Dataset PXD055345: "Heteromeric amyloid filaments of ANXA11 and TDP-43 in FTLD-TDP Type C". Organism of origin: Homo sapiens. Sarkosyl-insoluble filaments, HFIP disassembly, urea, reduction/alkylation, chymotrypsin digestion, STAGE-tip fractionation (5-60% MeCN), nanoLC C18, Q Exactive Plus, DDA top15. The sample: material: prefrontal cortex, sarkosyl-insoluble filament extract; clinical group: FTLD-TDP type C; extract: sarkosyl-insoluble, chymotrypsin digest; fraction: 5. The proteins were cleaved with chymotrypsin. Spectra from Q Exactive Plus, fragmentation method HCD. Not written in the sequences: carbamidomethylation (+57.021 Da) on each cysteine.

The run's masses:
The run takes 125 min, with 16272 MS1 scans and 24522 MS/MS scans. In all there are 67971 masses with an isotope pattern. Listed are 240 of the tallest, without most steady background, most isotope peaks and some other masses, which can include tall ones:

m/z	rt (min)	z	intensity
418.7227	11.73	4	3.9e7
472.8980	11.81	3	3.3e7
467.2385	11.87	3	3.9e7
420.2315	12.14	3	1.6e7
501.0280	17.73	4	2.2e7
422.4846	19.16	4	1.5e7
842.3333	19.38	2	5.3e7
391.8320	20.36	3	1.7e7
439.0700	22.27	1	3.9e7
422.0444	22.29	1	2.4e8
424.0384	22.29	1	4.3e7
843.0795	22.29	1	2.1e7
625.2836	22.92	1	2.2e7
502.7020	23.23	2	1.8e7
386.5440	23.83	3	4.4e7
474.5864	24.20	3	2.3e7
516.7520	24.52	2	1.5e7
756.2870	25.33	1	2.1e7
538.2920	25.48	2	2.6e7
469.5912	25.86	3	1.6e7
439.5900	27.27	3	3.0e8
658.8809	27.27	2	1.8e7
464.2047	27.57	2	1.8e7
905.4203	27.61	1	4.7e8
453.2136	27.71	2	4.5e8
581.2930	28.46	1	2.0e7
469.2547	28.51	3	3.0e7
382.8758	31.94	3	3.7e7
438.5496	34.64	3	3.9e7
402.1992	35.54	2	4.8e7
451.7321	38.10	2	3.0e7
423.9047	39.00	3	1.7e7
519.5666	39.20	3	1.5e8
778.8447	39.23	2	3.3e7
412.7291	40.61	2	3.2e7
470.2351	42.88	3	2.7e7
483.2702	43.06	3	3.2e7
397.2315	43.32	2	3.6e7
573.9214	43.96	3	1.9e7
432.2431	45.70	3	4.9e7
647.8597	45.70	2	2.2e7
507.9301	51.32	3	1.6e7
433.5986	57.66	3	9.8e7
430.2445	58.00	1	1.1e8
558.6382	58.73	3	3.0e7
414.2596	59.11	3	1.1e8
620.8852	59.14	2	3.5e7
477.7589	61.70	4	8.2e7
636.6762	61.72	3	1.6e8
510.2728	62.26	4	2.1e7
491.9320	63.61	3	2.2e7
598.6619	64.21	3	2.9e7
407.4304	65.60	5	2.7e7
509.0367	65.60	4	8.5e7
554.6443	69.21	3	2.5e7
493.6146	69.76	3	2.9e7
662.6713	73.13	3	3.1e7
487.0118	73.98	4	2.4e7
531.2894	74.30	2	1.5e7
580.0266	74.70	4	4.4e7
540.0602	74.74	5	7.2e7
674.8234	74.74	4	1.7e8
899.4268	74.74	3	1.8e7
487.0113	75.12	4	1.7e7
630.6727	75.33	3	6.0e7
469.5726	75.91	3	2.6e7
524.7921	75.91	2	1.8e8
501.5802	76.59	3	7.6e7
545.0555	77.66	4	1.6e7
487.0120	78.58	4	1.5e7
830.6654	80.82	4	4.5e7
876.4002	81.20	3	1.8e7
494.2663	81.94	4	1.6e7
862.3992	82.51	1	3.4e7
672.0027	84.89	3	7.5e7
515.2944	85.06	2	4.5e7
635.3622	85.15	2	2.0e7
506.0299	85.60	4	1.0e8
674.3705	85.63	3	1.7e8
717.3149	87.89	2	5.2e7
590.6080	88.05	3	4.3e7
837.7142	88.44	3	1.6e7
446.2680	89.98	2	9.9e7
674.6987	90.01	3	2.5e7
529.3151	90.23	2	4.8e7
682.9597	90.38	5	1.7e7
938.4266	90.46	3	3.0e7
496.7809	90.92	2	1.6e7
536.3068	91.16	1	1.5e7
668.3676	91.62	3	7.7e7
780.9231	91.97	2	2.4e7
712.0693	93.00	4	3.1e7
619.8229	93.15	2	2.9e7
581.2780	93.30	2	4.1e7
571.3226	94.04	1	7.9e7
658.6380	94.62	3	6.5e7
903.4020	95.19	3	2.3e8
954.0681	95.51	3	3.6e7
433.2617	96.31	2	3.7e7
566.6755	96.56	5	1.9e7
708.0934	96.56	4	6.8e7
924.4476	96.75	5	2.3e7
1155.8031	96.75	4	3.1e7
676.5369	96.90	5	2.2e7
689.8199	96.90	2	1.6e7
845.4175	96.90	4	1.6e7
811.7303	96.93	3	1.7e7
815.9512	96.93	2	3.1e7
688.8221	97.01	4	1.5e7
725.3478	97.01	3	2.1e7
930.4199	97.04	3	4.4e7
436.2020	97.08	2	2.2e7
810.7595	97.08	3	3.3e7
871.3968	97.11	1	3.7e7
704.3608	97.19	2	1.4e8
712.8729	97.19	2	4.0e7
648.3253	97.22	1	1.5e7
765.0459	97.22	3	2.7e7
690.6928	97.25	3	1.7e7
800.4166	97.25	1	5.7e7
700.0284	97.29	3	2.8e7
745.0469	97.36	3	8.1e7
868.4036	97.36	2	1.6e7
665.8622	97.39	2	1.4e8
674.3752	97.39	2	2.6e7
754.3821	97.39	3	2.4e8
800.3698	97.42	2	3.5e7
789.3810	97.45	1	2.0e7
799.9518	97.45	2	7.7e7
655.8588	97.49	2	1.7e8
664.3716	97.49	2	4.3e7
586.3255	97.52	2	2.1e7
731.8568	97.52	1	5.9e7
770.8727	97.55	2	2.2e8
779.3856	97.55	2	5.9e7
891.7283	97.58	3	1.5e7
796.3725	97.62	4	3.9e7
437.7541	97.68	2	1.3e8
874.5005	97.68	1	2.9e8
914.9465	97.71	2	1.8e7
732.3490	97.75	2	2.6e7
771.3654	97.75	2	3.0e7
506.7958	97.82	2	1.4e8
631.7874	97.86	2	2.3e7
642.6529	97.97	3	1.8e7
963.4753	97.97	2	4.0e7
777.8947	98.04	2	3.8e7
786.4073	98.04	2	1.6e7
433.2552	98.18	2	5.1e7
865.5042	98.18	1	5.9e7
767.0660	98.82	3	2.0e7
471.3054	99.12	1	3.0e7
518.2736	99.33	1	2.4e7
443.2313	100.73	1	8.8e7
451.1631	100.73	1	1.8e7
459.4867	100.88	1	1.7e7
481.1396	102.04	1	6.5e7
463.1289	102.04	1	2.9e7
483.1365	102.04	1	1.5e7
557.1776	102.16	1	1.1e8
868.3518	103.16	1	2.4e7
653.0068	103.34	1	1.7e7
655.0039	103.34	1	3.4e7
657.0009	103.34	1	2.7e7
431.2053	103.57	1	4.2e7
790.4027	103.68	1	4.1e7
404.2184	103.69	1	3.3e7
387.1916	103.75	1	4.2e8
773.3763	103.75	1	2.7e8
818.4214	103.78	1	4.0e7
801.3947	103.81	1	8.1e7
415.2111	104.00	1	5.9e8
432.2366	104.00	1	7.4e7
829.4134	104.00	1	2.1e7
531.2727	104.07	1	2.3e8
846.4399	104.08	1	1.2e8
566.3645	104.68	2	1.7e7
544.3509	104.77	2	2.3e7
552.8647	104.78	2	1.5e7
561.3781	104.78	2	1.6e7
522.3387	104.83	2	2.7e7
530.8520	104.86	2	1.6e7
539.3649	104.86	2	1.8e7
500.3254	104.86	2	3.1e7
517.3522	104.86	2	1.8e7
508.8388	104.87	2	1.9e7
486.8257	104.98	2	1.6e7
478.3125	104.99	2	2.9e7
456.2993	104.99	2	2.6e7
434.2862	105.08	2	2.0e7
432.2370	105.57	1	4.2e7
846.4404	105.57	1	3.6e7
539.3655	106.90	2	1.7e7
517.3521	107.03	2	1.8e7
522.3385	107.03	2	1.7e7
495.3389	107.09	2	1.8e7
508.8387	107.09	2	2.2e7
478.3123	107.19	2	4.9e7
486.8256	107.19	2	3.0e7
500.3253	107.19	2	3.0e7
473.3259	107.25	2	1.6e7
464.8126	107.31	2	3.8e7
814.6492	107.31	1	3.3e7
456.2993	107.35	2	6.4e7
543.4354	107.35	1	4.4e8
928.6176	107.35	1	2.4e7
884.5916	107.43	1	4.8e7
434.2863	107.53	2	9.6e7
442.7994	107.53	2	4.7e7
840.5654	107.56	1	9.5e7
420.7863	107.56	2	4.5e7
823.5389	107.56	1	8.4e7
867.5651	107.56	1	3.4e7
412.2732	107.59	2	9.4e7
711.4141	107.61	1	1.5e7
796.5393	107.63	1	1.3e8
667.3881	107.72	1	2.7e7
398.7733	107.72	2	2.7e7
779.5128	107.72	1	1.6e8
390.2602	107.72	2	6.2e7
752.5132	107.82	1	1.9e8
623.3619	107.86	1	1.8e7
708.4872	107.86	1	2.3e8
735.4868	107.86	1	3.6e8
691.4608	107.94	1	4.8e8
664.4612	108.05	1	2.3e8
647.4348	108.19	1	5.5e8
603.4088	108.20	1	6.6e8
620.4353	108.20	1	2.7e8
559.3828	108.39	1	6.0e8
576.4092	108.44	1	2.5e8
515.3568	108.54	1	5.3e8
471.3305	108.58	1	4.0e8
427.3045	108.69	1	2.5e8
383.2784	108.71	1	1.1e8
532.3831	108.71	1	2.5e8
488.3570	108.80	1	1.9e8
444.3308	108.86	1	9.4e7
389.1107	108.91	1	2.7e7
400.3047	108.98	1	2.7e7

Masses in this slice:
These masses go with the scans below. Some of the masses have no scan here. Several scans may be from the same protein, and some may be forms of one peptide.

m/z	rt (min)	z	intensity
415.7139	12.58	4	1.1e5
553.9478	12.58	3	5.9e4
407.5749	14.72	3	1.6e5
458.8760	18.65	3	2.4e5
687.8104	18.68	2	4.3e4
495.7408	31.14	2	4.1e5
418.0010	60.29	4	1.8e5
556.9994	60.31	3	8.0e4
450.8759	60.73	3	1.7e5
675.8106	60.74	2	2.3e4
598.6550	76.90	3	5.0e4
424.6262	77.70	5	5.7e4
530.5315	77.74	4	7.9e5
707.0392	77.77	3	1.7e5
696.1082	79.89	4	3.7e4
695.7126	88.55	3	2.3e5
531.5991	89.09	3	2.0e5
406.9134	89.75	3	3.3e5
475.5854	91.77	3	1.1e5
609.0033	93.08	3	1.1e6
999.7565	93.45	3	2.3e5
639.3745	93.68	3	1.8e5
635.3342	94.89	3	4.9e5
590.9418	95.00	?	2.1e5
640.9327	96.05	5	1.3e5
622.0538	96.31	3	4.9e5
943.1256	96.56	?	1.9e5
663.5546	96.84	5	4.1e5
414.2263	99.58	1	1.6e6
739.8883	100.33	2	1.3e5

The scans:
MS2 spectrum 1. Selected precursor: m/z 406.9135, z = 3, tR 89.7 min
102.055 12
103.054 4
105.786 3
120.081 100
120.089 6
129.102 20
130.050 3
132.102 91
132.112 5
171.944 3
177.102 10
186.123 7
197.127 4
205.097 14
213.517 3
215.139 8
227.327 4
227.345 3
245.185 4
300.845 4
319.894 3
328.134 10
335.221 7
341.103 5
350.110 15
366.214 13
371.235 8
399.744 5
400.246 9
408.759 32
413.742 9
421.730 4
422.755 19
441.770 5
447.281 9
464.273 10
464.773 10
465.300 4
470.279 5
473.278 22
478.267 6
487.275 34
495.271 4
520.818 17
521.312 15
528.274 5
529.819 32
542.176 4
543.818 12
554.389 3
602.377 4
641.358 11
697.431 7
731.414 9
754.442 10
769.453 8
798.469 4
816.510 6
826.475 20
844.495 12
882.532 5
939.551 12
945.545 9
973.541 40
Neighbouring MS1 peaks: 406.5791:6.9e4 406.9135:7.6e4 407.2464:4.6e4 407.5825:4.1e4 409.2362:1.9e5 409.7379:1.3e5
Likeliest peptide: FGKLREIELL as its M+1 isotope
ID confidence: firm
From: Microtubule-associated protein RP/EB family member 2 (MAPRE2, Q15555)
Interpreted peaks:
mz,ion
102.055,E immonium
120.081,F immonium
132.102,y1
177.102,a2
186.123,int. GK
205.097,b2
245.185,y2
366.214,b6^2+
413.742,b7-H2O^2+
422.755,b7^2+
478.267,b8-H2O^2+
487.275,b8^2+
528.274,int. REIE
543.818,b9^2+
602.377,b5
731.414,b6
754.442,y6-H2O
816.510,a7
844.495,b7
945.545,a8
973.541,b8

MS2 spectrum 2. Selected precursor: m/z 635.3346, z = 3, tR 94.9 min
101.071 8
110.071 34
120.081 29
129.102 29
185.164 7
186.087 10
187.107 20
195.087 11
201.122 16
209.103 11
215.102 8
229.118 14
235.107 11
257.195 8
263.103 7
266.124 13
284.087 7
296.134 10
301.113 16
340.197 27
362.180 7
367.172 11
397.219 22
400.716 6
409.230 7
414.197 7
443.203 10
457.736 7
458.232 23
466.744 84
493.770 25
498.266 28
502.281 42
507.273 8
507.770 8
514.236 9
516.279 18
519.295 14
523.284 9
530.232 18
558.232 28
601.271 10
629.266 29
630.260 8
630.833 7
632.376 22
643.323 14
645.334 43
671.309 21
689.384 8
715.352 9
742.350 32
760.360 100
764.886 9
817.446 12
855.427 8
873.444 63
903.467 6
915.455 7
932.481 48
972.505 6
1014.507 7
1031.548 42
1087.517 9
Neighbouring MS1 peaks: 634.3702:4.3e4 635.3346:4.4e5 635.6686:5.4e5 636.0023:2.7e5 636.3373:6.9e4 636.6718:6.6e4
Likeliest peptide: KKFDLGQDVIDFTGHAL
ID confidence: firm
From: Rab GDP dissociation inhibitor beta (GDI2, P50395)
Interpreted peaks:
mz,ion
101.071,Q immonium
110.071,H immonium
120.081,F immonium
129.102,b2^2+
186.087,int. GQ
187.107,int. DV-CO
195.087,int. GH
201.122,int. DL-CO
209.103,int. HA
215.102,int. DV
229.118,int. DL
235.107,int. FD-CO
257.195,b2
263.103,int. FD
266.124,int. GHA
296.134,int. TGH
301.113,int. GQD
340.197,y3
367.172,int. TGHA
397.219,y4
400.716,b7-NH3^2+
409.230,b7^2+
414.197,int. DLGQ
443.203,int. FTGH
457.736,b8-H2O^2+
458.232,b8-NH3^2+
466.744,b8^2+
498.266,y5
507.273,b9-H2O^2+
507.770,b9-NH3^2+
516.279,b9^2+
519.295,b4
632.376,b5
645.334,y6
742.350,y7-H2O
760.360,y7
817.446,b7
855.427,y8-H2O
873.444,y8
915.455,b8-NH3
932.481,b8
972.505,y9
1031.548,b9

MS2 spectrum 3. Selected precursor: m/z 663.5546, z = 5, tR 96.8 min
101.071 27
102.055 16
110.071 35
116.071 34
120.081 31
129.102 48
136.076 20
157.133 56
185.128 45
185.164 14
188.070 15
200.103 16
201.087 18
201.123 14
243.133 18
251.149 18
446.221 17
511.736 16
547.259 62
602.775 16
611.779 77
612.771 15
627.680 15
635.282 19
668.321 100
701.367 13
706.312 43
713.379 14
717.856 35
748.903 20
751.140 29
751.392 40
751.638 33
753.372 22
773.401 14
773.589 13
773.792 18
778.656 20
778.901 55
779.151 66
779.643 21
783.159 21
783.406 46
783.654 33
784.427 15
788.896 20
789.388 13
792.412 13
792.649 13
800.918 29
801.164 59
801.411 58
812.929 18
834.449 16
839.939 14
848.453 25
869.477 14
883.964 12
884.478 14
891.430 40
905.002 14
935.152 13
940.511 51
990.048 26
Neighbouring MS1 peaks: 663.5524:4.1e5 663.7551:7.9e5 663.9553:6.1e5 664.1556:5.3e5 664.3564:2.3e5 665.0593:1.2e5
Likeliest peptide: LAQAEAEKIRKIGEAEAAVIEAMGKAEAERM
ID confidence: good
From: Flotillin-2 (FLOT2, Q14254)
Interpreted peaks:
mz,ion
101.071,Q immonium
102.055,E immonium
157.133,a2
185.128,b2
446.221,y8^2+
511.736,y9^2+
547.259,y10^2+
602.775,y11-H2O^2+
611.779,y11^2+
635.282,y5
668.321,y12^2+
706.312,y6
717.856,y13^2+
753.372,y14^2+
788.896,y15^2+
869.477,b16^2+
891.430,y8
905.002,b17^2+
940.511,b18^2+
990.048,b19^2+

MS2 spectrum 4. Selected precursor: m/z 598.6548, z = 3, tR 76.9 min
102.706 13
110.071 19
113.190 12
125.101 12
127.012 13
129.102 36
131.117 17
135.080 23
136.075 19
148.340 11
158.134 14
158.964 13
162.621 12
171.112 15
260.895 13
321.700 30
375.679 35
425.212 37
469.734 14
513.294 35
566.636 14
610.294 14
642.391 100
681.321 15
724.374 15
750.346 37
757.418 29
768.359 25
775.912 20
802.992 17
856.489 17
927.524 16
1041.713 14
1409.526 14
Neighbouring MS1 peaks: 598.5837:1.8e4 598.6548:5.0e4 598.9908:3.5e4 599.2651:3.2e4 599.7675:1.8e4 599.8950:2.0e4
Likeliest peptide: HGTGSAVASVAVDPSGRLL
ID confidence: good
From: WD repeat-containing protein 47 (WDR47, O94967)
Interpreted peaks:
mz,ion
110.071,H immonium
171.112,int. AV
321.700,y6^2+
375.679,b9-H2O^2+
425.212,b10-H2O^2+
469.734,b11^2+
610.294,b7
642.391,y6
681.321,b8
750.346,b9-H2O
757.418,y7
768.359,b9
856.489,y8
927.524,y9

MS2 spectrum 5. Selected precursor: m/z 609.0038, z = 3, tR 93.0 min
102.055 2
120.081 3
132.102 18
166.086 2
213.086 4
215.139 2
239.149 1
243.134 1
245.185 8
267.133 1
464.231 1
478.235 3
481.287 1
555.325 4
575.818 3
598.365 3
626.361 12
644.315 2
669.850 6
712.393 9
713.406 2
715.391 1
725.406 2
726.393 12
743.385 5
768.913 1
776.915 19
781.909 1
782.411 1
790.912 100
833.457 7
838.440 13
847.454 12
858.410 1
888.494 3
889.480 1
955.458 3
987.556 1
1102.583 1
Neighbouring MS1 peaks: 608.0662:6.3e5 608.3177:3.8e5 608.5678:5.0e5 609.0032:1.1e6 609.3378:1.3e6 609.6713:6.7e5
Likeliest peptide: VREVAAPDVGRMGIEIL
ID confidence: firm
From: Flotillin-2 (FLOT2, Q14254)
Interpreted peaks:
mz,ion
102.055,E immonium
120.081,b2-NH3^2+
132.102,y1
213.086,int. PD
215.139,int. IE-CO
239.149,b2-NH3
243.134,int. IE
245.185,y2
555.325,b5
575.818,b11^2+
598.365,a6
626.361,b6
669.850,b13^2+
726.393,b14^2+
781.909,b15-H2O^2+
782.411,b15-H2O^2+ M+1
790.912,b15^2+
838.440,b8
847.454,b16^2+
888.494,y8
987.556,y9
1102.583,y10

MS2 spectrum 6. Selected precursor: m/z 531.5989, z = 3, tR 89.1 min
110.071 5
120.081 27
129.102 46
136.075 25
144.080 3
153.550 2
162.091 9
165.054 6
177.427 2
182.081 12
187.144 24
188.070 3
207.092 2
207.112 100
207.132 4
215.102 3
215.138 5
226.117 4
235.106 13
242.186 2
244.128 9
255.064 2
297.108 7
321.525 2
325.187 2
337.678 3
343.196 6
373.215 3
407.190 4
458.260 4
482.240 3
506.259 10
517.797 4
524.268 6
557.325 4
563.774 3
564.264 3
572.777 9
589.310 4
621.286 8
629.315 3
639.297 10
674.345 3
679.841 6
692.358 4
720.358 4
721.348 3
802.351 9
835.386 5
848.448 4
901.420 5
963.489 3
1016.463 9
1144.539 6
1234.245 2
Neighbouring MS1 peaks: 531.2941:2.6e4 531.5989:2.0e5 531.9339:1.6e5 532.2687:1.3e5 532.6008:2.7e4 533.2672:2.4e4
Likeliest peptide: SFTIKDVYDKVDY
ID confidence: firm
From: Flotillin-2 (FLOT2, Q14254)
Interpreted peaks:
mz,ion
120.081,F immonium
136.075,Y immonium
182.081,y1
187.144,int. TI-CO
207.112,a2
215.102,int. DV
215.138,int. TI
235.106,b2
242.186,int. IK
244.128,int. KD
297.108,y2
337.678,b6-H2O^2+
343.196,int. KDV
407.190,int. YDK
458.260,int. TIKD
506.259,y4-H2O
524.268,y4
563.774,y9-H2O^2+
564.264,y9-NH3^2+
572.777,y9^2+
621.286,y5-H2O
629.315,y10^2+
639.297,y5
674.345,b6-H2O
679.841,y11^2+
692.358,b6
802.351,y6
901.420,y7
1016.463,y8
1144.539,y9

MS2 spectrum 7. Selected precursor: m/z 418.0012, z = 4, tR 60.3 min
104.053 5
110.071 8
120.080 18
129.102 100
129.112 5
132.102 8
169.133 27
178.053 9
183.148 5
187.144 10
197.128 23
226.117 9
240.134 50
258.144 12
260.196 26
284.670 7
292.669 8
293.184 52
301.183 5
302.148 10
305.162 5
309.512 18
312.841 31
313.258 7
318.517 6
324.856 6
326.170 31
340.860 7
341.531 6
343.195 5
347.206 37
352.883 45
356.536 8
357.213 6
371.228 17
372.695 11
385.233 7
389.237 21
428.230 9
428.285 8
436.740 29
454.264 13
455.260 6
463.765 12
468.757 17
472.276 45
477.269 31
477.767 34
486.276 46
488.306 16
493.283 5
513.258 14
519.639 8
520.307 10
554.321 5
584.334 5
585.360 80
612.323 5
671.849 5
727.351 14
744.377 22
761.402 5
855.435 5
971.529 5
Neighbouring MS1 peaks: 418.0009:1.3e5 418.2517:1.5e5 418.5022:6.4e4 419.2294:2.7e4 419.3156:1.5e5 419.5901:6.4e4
Likeliest peptide: KRMNVDKVIPVEKL
ID confidence: firm
From: Microtubule-associated protein RP/EB family member 2 (MAPRE2, Q15555)
Interpreted peaks:
mz,ion
104.053,M immonium
129.112,R immonium
132.102,y1
169.133,int. PV-CO
197.128,int. PV
240.134,int. EK-H2O
258.144,int. EK
260.196,y2
284.670,y5-NH3^2+
293.184,y5^2+
326.170,int. PVE
343.195,int. VDK
357.213,int. VEK
371.228,y3-H2O
372.695,b6^2+
389.237,y3
428.230,b7-NH3^2+
436.740,b7^2+
454.264,int. PVEK
477.269,b8-H2O^2+
477.767,b8-NH3^2+
486.276,b8^2+
488.306,y4
513.258,b4-NH3
585.360,y5
612.323,b5-NH3
727.351,b6-NH3
744.377,b6

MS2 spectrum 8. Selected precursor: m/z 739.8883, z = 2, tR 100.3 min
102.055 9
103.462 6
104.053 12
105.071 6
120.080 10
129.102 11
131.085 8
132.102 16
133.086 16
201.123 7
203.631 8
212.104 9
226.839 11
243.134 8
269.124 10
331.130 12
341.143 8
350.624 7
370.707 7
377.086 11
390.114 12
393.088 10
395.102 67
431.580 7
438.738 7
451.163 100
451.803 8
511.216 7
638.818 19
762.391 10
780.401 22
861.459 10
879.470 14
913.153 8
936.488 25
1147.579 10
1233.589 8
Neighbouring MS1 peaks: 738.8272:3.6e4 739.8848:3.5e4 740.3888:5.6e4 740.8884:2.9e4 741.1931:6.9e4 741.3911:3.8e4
Likeliest peptide: (+210.20)-GNCHTVGPNEAL
ID confidence: fair
From: Flotillin-2 (FLOT2, Q14254), if the peptide is right
Interpreted peaks:
mz,ion
102.055,E immonium
132.102,y1
269.124,int. GPN
341.143,int. PNE
638.818,b10^2+
762.391,b5-H2O
780.401,b5
861.459,b6-H2O
879.470,b6
936.488,b7
1147.579,b9

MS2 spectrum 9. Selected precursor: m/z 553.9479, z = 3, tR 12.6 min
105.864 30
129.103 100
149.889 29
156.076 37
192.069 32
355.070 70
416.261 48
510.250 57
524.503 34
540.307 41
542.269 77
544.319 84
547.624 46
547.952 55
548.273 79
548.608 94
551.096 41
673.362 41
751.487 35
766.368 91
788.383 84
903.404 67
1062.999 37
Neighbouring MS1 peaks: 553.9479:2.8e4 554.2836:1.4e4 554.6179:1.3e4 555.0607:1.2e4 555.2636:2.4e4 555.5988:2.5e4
Likeliest peptide: KKKDQEDDEQQRL
ID confidence: firm
From: Rab GTPase-binding effector protein 1 (RABEP1, Q15276)
Interpreted peaks:
mz,ion
129.103,b2^2+
416.261,y3
542.269,int. EQQR
544.319,y4
548.273,parent-NH3^3+
548.608,parent-NH3^3+ M+1
673.362,y5
766.368,y12^2+
788.383,y6
903.404,y7

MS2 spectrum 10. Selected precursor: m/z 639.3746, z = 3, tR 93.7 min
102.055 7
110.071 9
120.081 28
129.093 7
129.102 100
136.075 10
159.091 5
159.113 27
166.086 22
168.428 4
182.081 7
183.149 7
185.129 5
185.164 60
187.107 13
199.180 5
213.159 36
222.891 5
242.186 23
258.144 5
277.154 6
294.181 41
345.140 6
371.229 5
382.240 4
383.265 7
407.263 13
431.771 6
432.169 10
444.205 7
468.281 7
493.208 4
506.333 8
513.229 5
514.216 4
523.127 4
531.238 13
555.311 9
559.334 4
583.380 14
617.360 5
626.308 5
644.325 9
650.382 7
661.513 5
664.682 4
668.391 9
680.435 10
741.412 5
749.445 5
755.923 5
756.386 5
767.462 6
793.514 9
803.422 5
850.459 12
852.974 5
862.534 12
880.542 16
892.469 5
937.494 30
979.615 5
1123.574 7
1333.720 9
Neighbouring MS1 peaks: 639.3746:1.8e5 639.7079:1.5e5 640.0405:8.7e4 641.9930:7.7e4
Likeliest peptide: IVLKEPISVSSEQVLKF
ID confidence: firm
From: Carbonic anhydrase 2 (CA2, P00918)
Interpreted peaks:
mz,ion
102.055,E immonium
120.081,F immonium
159.113,int. SV-CO
166.086,y1
185.164,a2
187.107,int. SV
213.159,b2
242.186,int. LK
258.144,int. KE
277.154,y2-NH3
294.181,y2
345.140,int. SEQ
371.229,int. LKE
407.263,y3
431.771,b8-H2O^2+
432.169,int. SSEQ
444.205,int. SEQV
468.281,int. LKEP
506.333,y4
583.380,b5
617.360,y5-NH3
680.435,b6
793.514,b7
850.459,y7
862.534,b8-H2O
880.542,b8
937.494,y8
979.615,b9
1333.720,y12

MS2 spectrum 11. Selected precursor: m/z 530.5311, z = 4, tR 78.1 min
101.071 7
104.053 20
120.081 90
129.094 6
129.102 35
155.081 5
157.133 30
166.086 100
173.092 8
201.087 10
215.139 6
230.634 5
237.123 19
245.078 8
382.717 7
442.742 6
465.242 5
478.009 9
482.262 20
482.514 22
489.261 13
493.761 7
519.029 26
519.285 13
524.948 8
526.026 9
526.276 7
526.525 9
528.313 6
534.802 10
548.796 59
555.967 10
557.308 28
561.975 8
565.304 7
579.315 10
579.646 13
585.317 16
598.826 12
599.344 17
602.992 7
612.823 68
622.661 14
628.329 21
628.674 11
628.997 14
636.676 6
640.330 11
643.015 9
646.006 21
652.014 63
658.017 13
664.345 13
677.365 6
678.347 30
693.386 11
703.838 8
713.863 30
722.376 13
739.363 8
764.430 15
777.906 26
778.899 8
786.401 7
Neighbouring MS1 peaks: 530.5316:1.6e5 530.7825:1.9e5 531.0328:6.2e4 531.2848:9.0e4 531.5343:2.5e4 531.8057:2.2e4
Likeliest peptide: AIGARARAEAEQMAKKAEAF
ID confidence: good
From: Flotillin-1 (FLOT1, O75955)
Interpreted peaks:
mz,ion
101.071,Q immonium
104.053,M immonium
120.081,F immonium
157.133,a2
166.086,y1
173.092,int. AE-CO
201.087,int. AE
237.123,y2
382.717,y7^2+
526.026,parent-H2O^4+
526.276,parent-NH3^4+
526.525,parent-NH3^4+ M+1
548.796,b11^2+
565.304,y5
585.317,b17^3+
612.823,b12^2+
628.329,b18^3+
652.014,b19^3+
678.347,b13^2+
693.386,y6
703.838,y13-NH3^2+
713.863,b14^2+
764.430,y7
777.906,b15^2+

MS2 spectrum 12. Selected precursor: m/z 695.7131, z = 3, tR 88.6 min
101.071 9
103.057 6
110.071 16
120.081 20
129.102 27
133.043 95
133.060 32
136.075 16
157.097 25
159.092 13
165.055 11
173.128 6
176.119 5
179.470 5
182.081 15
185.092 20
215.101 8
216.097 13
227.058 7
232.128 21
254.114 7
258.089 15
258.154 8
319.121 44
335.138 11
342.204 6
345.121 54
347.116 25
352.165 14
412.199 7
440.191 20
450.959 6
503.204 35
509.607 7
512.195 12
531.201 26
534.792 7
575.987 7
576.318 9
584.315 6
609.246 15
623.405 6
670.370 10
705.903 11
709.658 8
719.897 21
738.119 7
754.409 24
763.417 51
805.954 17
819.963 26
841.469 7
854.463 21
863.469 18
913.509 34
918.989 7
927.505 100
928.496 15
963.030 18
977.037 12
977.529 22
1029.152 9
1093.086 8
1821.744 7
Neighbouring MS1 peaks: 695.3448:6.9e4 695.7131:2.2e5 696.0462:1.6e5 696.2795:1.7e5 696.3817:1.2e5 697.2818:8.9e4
Likeliest peptide: TRLPESVERLTGVSISQVN
ID confidence: firm
From: Flotillin-1 (FLOT1, O75955)
Interpreted peaks:
mz,ion
101.071,Q immonium
133.060,y1
215.101,y2-NH3
232.128,y2
258.154,b2
534.792,b9^2+
670.370,b12^2+
719.897,b13^2+
754.409,b14-H2O^2+
763.417,b14^2+
819.963,b15^2+
854.463,b16-H2O^2+
863.469,b16^2+
918.989,b17-NH3^2+
927.505,b17^2+
977.037,b18^2+

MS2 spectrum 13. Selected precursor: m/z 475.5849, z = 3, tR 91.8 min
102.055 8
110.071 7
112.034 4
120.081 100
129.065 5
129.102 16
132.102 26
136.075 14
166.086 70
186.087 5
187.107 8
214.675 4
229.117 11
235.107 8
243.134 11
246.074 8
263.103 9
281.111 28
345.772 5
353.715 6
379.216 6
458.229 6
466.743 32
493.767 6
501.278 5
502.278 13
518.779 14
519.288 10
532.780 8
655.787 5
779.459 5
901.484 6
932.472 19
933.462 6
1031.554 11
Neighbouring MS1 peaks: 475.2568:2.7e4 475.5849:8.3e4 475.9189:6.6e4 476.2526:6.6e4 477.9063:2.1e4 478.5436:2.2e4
Relative to scan 2, this peptide measures about 479.25 Da lighter. Recurring here: that scan's b2^2+, b4, b8, b8^2+ and b9. Moved by the same mass: scan 2's y6 to 166.086 (y1 here), y7 to 281.111 (y2 here).
Likeliest peptide: KKFDLGQDVIDF
ID confidence: firm
From: Rab GDP dissociation inhibitor beta (GDI2, P50395)
Interpreted peaks:
mz,ion
120.081,F immonium
129.102,b2^2+
166.086,y1
186.087,int. GQ
229.117,int. DL
263.103,y2-H2O
281.111,y2
458.229,b8-NH3^2+
466.743,b8^2+
501.278,b4-H2O
519.288,b4
932.472,b8
1031.554,b9

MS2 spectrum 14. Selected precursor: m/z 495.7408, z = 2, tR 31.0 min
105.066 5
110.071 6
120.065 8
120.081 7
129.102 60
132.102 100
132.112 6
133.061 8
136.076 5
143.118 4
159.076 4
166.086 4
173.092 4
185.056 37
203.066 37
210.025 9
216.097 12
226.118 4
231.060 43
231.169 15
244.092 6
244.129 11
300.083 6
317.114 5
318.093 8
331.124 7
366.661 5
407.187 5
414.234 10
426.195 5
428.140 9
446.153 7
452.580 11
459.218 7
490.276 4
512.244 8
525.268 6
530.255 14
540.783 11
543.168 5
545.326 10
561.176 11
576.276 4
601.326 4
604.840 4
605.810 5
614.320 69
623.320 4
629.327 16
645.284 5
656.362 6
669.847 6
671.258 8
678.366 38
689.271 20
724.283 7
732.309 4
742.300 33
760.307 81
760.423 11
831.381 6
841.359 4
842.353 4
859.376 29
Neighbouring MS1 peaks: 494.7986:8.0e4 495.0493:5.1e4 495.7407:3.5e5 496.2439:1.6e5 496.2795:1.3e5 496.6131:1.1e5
Likeliest peptide: DDSQDKAVL
ID confidence: firm
From: Carbonic anhydrase 2 (CA2, P00918)
Interpreted peaks:
mz,ion
132.102,y1
203.066,a2
216.097,int. SQ
231.060,b2
231.169,y2
244.092,int. QD
244.129,int. DK
300.083,b3-H2O
318.093,b3
331.124,int. DSQ
414.234,int. DKAV
428.140,b4-H2O
446.153,b4
459.218,int. SQDK
543.168,b5-H2O
545.326,y5
561.176,b5
656.362,y6-NH3
671.258,b6-H2O
689.271,b6
732.309,a7
742.300,b7-H2O
760.307,b7
760.423,y7
831.381,a8
841.359,b8-H2O
842.353,b8-NH3
859.376,b8

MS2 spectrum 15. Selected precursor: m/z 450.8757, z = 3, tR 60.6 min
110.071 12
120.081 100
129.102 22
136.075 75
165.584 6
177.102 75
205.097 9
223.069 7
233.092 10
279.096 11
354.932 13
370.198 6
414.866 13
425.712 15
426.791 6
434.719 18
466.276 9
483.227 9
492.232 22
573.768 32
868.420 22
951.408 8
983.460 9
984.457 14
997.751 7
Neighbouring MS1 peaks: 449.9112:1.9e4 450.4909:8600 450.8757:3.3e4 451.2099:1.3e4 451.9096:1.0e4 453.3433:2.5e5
Likeliest peptide: GFYDECLRKY
ID confidence: firm
From: Serine/threonine-protein phosphatase 2A catalytic subunit alpha isoform (PPP2CA, P67775) (or a close relative)
Interpreted peaks:
mz,ion
120.081,F immonium
136.075,Y immonium
177.102,a2
205.097,b2
279.096,int. YD
370.198,y5^2+
425.712,y6-H2O^2+
434.719,y6^2+
466.276,y3
483.227,y7-H2O^2+
492.232,y7^2+
573.768,y8^2+
868.420,y6
983.460,y7

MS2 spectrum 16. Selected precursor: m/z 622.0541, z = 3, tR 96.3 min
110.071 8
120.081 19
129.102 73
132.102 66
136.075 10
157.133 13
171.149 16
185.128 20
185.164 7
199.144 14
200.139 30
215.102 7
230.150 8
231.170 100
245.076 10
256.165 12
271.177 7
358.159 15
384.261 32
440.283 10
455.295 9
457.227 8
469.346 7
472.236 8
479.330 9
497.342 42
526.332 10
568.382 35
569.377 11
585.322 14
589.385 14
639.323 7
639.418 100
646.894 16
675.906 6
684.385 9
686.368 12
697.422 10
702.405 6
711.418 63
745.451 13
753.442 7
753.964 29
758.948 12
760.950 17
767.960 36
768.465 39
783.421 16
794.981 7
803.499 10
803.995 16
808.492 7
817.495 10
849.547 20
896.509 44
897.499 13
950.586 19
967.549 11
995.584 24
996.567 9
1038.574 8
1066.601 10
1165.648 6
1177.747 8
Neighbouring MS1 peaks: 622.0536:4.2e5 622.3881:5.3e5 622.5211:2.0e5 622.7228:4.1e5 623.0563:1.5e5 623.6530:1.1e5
Likeliest peptide: IAAKIAAPLTKVDEIVVL
ID confidence: firm
From: Flotillin-2 (FLOT2, Q14254)
Interpreted peaks:
mz,ion
132.102,y1
157.133,a2
171.149,int. VV-CO
185.128,b2
199.144,int. VV
200.139,int. AK
215.102,int. VD
230.150,int. TK
231.170,y2
245.076,int. DE
256.165,b3
271.177,int. AAK
358.159,int. DEI
384.261,b4
440.283,int. PLTK
457.227,int. VDEI
469.346,a5
472.236,int. KVDE
479.330,b5-H2O
497.342,b5
568.382,b6
589.385,b12^2+
639.418,b7
646.894,b13^2+
702.405,b14-H2O^2+
711.418,b14^2+
758.948,b15-H2O^2+
767.960,b15^2+
768.465,b15^2+ M+1
808.492,b16-H2O^2+
817.495,b16^2+
849.547,b9
950.586,b10
1177.747,b12

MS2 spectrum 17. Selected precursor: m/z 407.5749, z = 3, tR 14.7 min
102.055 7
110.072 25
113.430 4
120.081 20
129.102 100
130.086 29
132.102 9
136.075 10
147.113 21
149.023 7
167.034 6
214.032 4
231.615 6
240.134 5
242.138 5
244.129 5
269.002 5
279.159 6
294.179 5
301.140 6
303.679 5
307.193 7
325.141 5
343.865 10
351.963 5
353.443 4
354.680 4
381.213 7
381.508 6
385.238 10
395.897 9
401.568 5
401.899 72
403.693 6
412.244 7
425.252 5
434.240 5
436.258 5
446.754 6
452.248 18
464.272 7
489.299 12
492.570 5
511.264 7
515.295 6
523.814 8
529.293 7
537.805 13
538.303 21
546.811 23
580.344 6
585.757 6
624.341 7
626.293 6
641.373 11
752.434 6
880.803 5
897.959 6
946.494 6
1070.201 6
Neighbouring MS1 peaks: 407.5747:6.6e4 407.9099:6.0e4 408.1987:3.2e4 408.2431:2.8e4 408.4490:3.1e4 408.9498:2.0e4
Likeliest peptide: KN(+0.98)RQIKASFK
ID confidence: firm
From: Carbonic anhydrase 2 (CA2, P00918)
Interpreted peaks:
mz,ion
120.081,F immonium
129.102,y1-H2O
130.086,y1-NH3
147.113,y1
244.129,b2
294.179,y2
381.213,y3
385.238,b6^2+
401.568,parent-H2O^3+
401.899,parent-NH3^3+
412.244,b7-NH3^2+
434.240,y4-H2O
452.248,y4
464.272,b8^2+
489.299,y8^2+
511.264,b4-NH3
529.293,b9-NH3^2+
537.805,b9^2+
538.303,y9-NH3^2+
546.811,y9^2+
580.344,y5
624.341,b5-NH3
641.373,b5
752.434,b6-NH3

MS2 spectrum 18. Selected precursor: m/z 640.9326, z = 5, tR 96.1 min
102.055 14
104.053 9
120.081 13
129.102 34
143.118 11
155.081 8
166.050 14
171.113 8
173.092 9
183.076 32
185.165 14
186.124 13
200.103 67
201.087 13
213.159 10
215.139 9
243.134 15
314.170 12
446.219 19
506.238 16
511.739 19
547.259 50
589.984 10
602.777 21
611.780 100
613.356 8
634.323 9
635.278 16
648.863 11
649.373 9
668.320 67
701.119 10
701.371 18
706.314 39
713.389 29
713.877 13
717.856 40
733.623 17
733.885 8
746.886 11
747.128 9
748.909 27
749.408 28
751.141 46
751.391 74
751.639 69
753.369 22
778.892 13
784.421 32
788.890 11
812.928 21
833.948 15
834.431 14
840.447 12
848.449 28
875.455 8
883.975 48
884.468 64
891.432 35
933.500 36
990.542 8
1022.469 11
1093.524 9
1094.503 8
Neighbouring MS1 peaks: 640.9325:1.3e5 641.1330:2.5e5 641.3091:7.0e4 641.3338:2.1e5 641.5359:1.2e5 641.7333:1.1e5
Against scan 3, this peptide measures about 113.11 Da lighter. Recurring here: scan 3's y8^2+, y9^2+, y10^2+, y11^2+, y12^2+, y13^2+, y14^2+ and y15^2+. Shifted by that mass, divided by the ion's charge: that scan's b16^2+ to 812.928 (b15^2+ here), b17^2+ to 848.449 (b16^2+ here), b18^2+ to 883.975 (b17^2+ here), b19^2+ to 933.500 (b18^2+ here).
Likeliest peptide: AQAEAEKIRKIGEAEAAVIEAMGKAEAERM
ID confidence: good
From: Flotillin-2 (FLOT2, Q14254)
Interpreted peaks:
mz,ion
102.055,E immonium
104.053,M immonium
143.118,int. IG-CO
171.113,int. IG
173.092,int. AE-CO
183.076,b2-NH3
185.165,int. VI-CO
186.124,int. GK
200.103,b2
201.087,int. AE
213.159,int. VI
215.139,int. IE-CO
243.134,int. IE
314.170,int. IEA
446.219,y8^2+
506.238,y4
511.739,y9^2+
547.259,y10^2+
602.777,y11-H2O^2+
611.780,y11^2+
635.278,y5
668.320,y12^2+
706.314,y6
717.856,y13^2+
753.369,y14^2+
788.890,y15^2+
812.928,b15^2+
848.449,b16^2+
875.455,b17-NH3^2+
883.975,b17^2+
891.432,y8
933.500,b18^2+
1022.469,y9

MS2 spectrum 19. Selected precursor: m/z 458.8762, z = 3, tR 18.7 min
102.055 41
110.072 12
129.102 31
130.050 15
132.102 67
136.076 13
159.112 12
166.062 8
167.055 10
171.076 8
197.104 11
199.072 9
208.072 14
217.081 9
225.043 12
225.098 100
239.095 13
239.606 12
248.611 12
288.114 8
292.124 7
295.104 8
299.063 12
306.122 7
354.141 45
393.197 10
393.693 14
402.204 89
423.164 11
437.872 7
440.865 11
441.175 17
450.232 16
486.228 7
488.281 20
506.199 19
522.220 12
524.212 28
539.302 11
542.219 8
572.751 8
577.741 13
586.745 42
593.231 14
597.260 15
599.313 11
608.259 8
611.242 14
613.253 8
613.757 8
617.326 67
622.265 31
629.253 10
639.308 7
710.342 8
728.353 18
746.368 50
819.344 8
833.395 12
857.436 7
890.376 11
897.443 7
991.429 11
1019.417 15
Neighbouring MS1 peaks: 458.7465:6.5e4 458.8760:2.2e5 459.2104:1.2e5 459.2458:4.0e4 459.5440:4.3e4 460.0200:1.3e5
Likeliest peptide: SHESTSEEREAL
ID confidence: firm
From: TBC1 domain family member 16 (TBC1D16, Q8TBP0)
Interpreted peaks:
mz,ion
102.055,E immonium
110.072,H immonium
132.102,y1
197.104,a2
199.072,int. ES-H2O
217.081,int. ES
225.098,b2
306.122,b6-H2O^2+
354.141,b3
423.164,b4-H2O
441.175,b4
486.228,int. EREA
488.281,y4
522.220,b9^2+
524.212,b5-H2O
542.219,b5
577.741,b10-H2O^2+
586.745,b10^2+
599.313,y5-H2O
611.242,b6-H2O
613.253,b11-H2O^2+
613.757,b11-H2O^2+ M+1
617.326,y5
622.265,b11^2+
629.253,b6
728.353,y6-H2O
746.368,y6
833.395,y7

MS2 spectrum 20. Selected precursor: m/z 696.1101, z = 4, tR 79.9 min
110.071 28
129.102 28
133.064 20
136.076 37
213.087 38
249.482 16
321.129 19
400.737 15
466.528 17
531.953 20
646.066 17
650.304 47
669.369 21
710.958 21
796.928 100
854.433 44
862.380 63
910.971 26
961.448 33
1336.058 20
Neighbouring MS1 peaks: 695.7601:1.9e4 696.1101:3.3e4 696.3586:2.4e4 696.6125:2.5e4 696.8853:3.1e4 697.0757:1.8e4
Likeliest peptide: RVCAYPDVIDPSAHETPKQPVVRF
ID confidence: good
From: WD repeat-containing protein 47 (WDR47, O94967)
Interpreted peaks:
mz,ion
110.071,H immonium
136.076,Y immonium
213.087,int. PD
650.304,b5
669.369,y11^2+
796.928,y14^2+
854.433,y15^2+
862.380,b7
910.971,y16^2+
961.448,b8

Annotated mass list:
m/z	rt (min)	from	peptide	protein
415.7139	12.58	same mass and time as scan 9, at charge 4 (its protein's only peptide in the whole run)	KKKDQEDDEQQRL	RABEP1 (rests on one peptide)
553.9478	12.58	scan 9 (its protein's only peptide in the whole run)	KKKDQEDDEQQRL	RABEP1 (rests on one peptide)
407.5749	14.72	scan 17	KN(+0.98)RQIKASFK	CA2
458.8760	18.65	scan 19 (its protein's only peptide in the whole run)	SHESTSEEREAL	TBC1D16 (rests on one peptide)
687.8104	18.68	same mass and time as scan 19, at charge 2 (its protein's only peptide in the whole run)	SHESTSEEREAL	TBC1D16 (rests on one peptide)
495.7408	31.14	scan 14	DDSQDKAVL	CA2
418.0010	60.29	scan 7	KRMNVDKVIPVEKL	MAPRE2
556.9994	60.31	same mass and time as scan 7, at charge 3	KRMNVDKVIPVEKL	MAPRE2
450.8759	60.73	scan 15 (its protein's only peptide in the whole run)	GFYDECLRKY	PPP2CA (or a close relative) (rests on one peptide)
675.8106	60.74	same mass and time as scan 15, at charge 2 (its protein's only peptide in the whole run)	GFYDECLRKY	PPP2CA (or a close relative) (rests on one peptide)
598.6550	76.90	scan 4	HGTGSAVASVAVDPSGRLL	WDR47
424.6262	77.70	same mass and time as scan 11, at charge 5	AIGARARAEAEQMAKKAEAF	FLOT1
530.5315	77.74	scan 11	AIGARARAEAEQMAKKAEAF	FLOT1
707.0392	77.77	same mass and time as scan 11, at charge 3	AIGARARAEAEQMAKKAEAF	FLOT1
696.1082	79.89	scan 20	RVCAYPDVIDPSAHETPKQPVVRF	WDR47
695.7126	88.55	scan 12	TRLPESVERLTGVSISQVN	FLOT1
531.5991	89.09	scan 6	SFTIKDVYDKVDY	FLOT2
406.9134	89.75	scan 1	FGKLREIELL as its M+1 isotope	MAPRE2
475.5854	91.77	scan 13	KKFDLGQDVIDF	GDI2
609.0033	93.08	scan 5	VREVAAPDVGRMGIEIL	FLOT2
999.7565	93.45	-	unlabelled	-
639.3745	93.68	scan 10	IVLKEPISVSSEQVLKF	CA2
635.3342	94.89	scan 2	KKFDLGQDVIDFTGHAL	GDI2
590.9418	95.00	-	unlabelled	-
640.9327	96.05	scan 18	AQAEAEKIRKIGEAEAAVIEAMGKAEAERM	FLOT2
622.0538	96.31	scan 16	IAAKIAAPLTKVDEIVVL	FLOT2
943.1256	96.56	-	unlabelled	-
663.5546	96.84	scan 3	LAQAEAEKIRKIGEAEAAVIEAMGKAEAERM	FLOT2
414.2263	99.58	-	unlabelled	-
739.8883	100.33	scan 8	(+210.20)-GNCHTVGPNEAL (uncertain)	FLOT2, if the peptide is right

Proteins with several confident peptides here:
- Scans 1 and 7: 2 peptides of Microtubule-associated protein RP/EB family member 2 (MAPRE2, Q15555). These scans cover residues 126-139 and 269-278 of its 327 residues.
- Scans 2 and 13: 2 peptides of Rab GDP dissociation inhibitor beta (GDI2, P50395). These scans cover residues 173-189 of its 445 residues.
- Scans 3, 5, 6, 16 and 18: 5 peptides of Flotillin-2 (FLOT2, Q14254). These scans cover residues 134-163, 311-341 and 367-384 of its 428 residues. Scan 8 may belong here too.
- Scans 4 and 20: 2 peptides of WD repeat-containing protein 47 (WDR47, O94967). These scans cover residues 631-654 and 797-815 of its 919 residues.
- Scans 10, 14 and 17: 3 peptides of Carbonic anhydrase 2 (CA2, P00918). These scans cover residues 71-79, 209-225 and 251-260 of its 260 residues.
- Scans 11 and 12: 2 peptides of Flotillin-1 (FLOT1, O75955). These scans cover residues 326-345 and 402-420 of its 427 residues.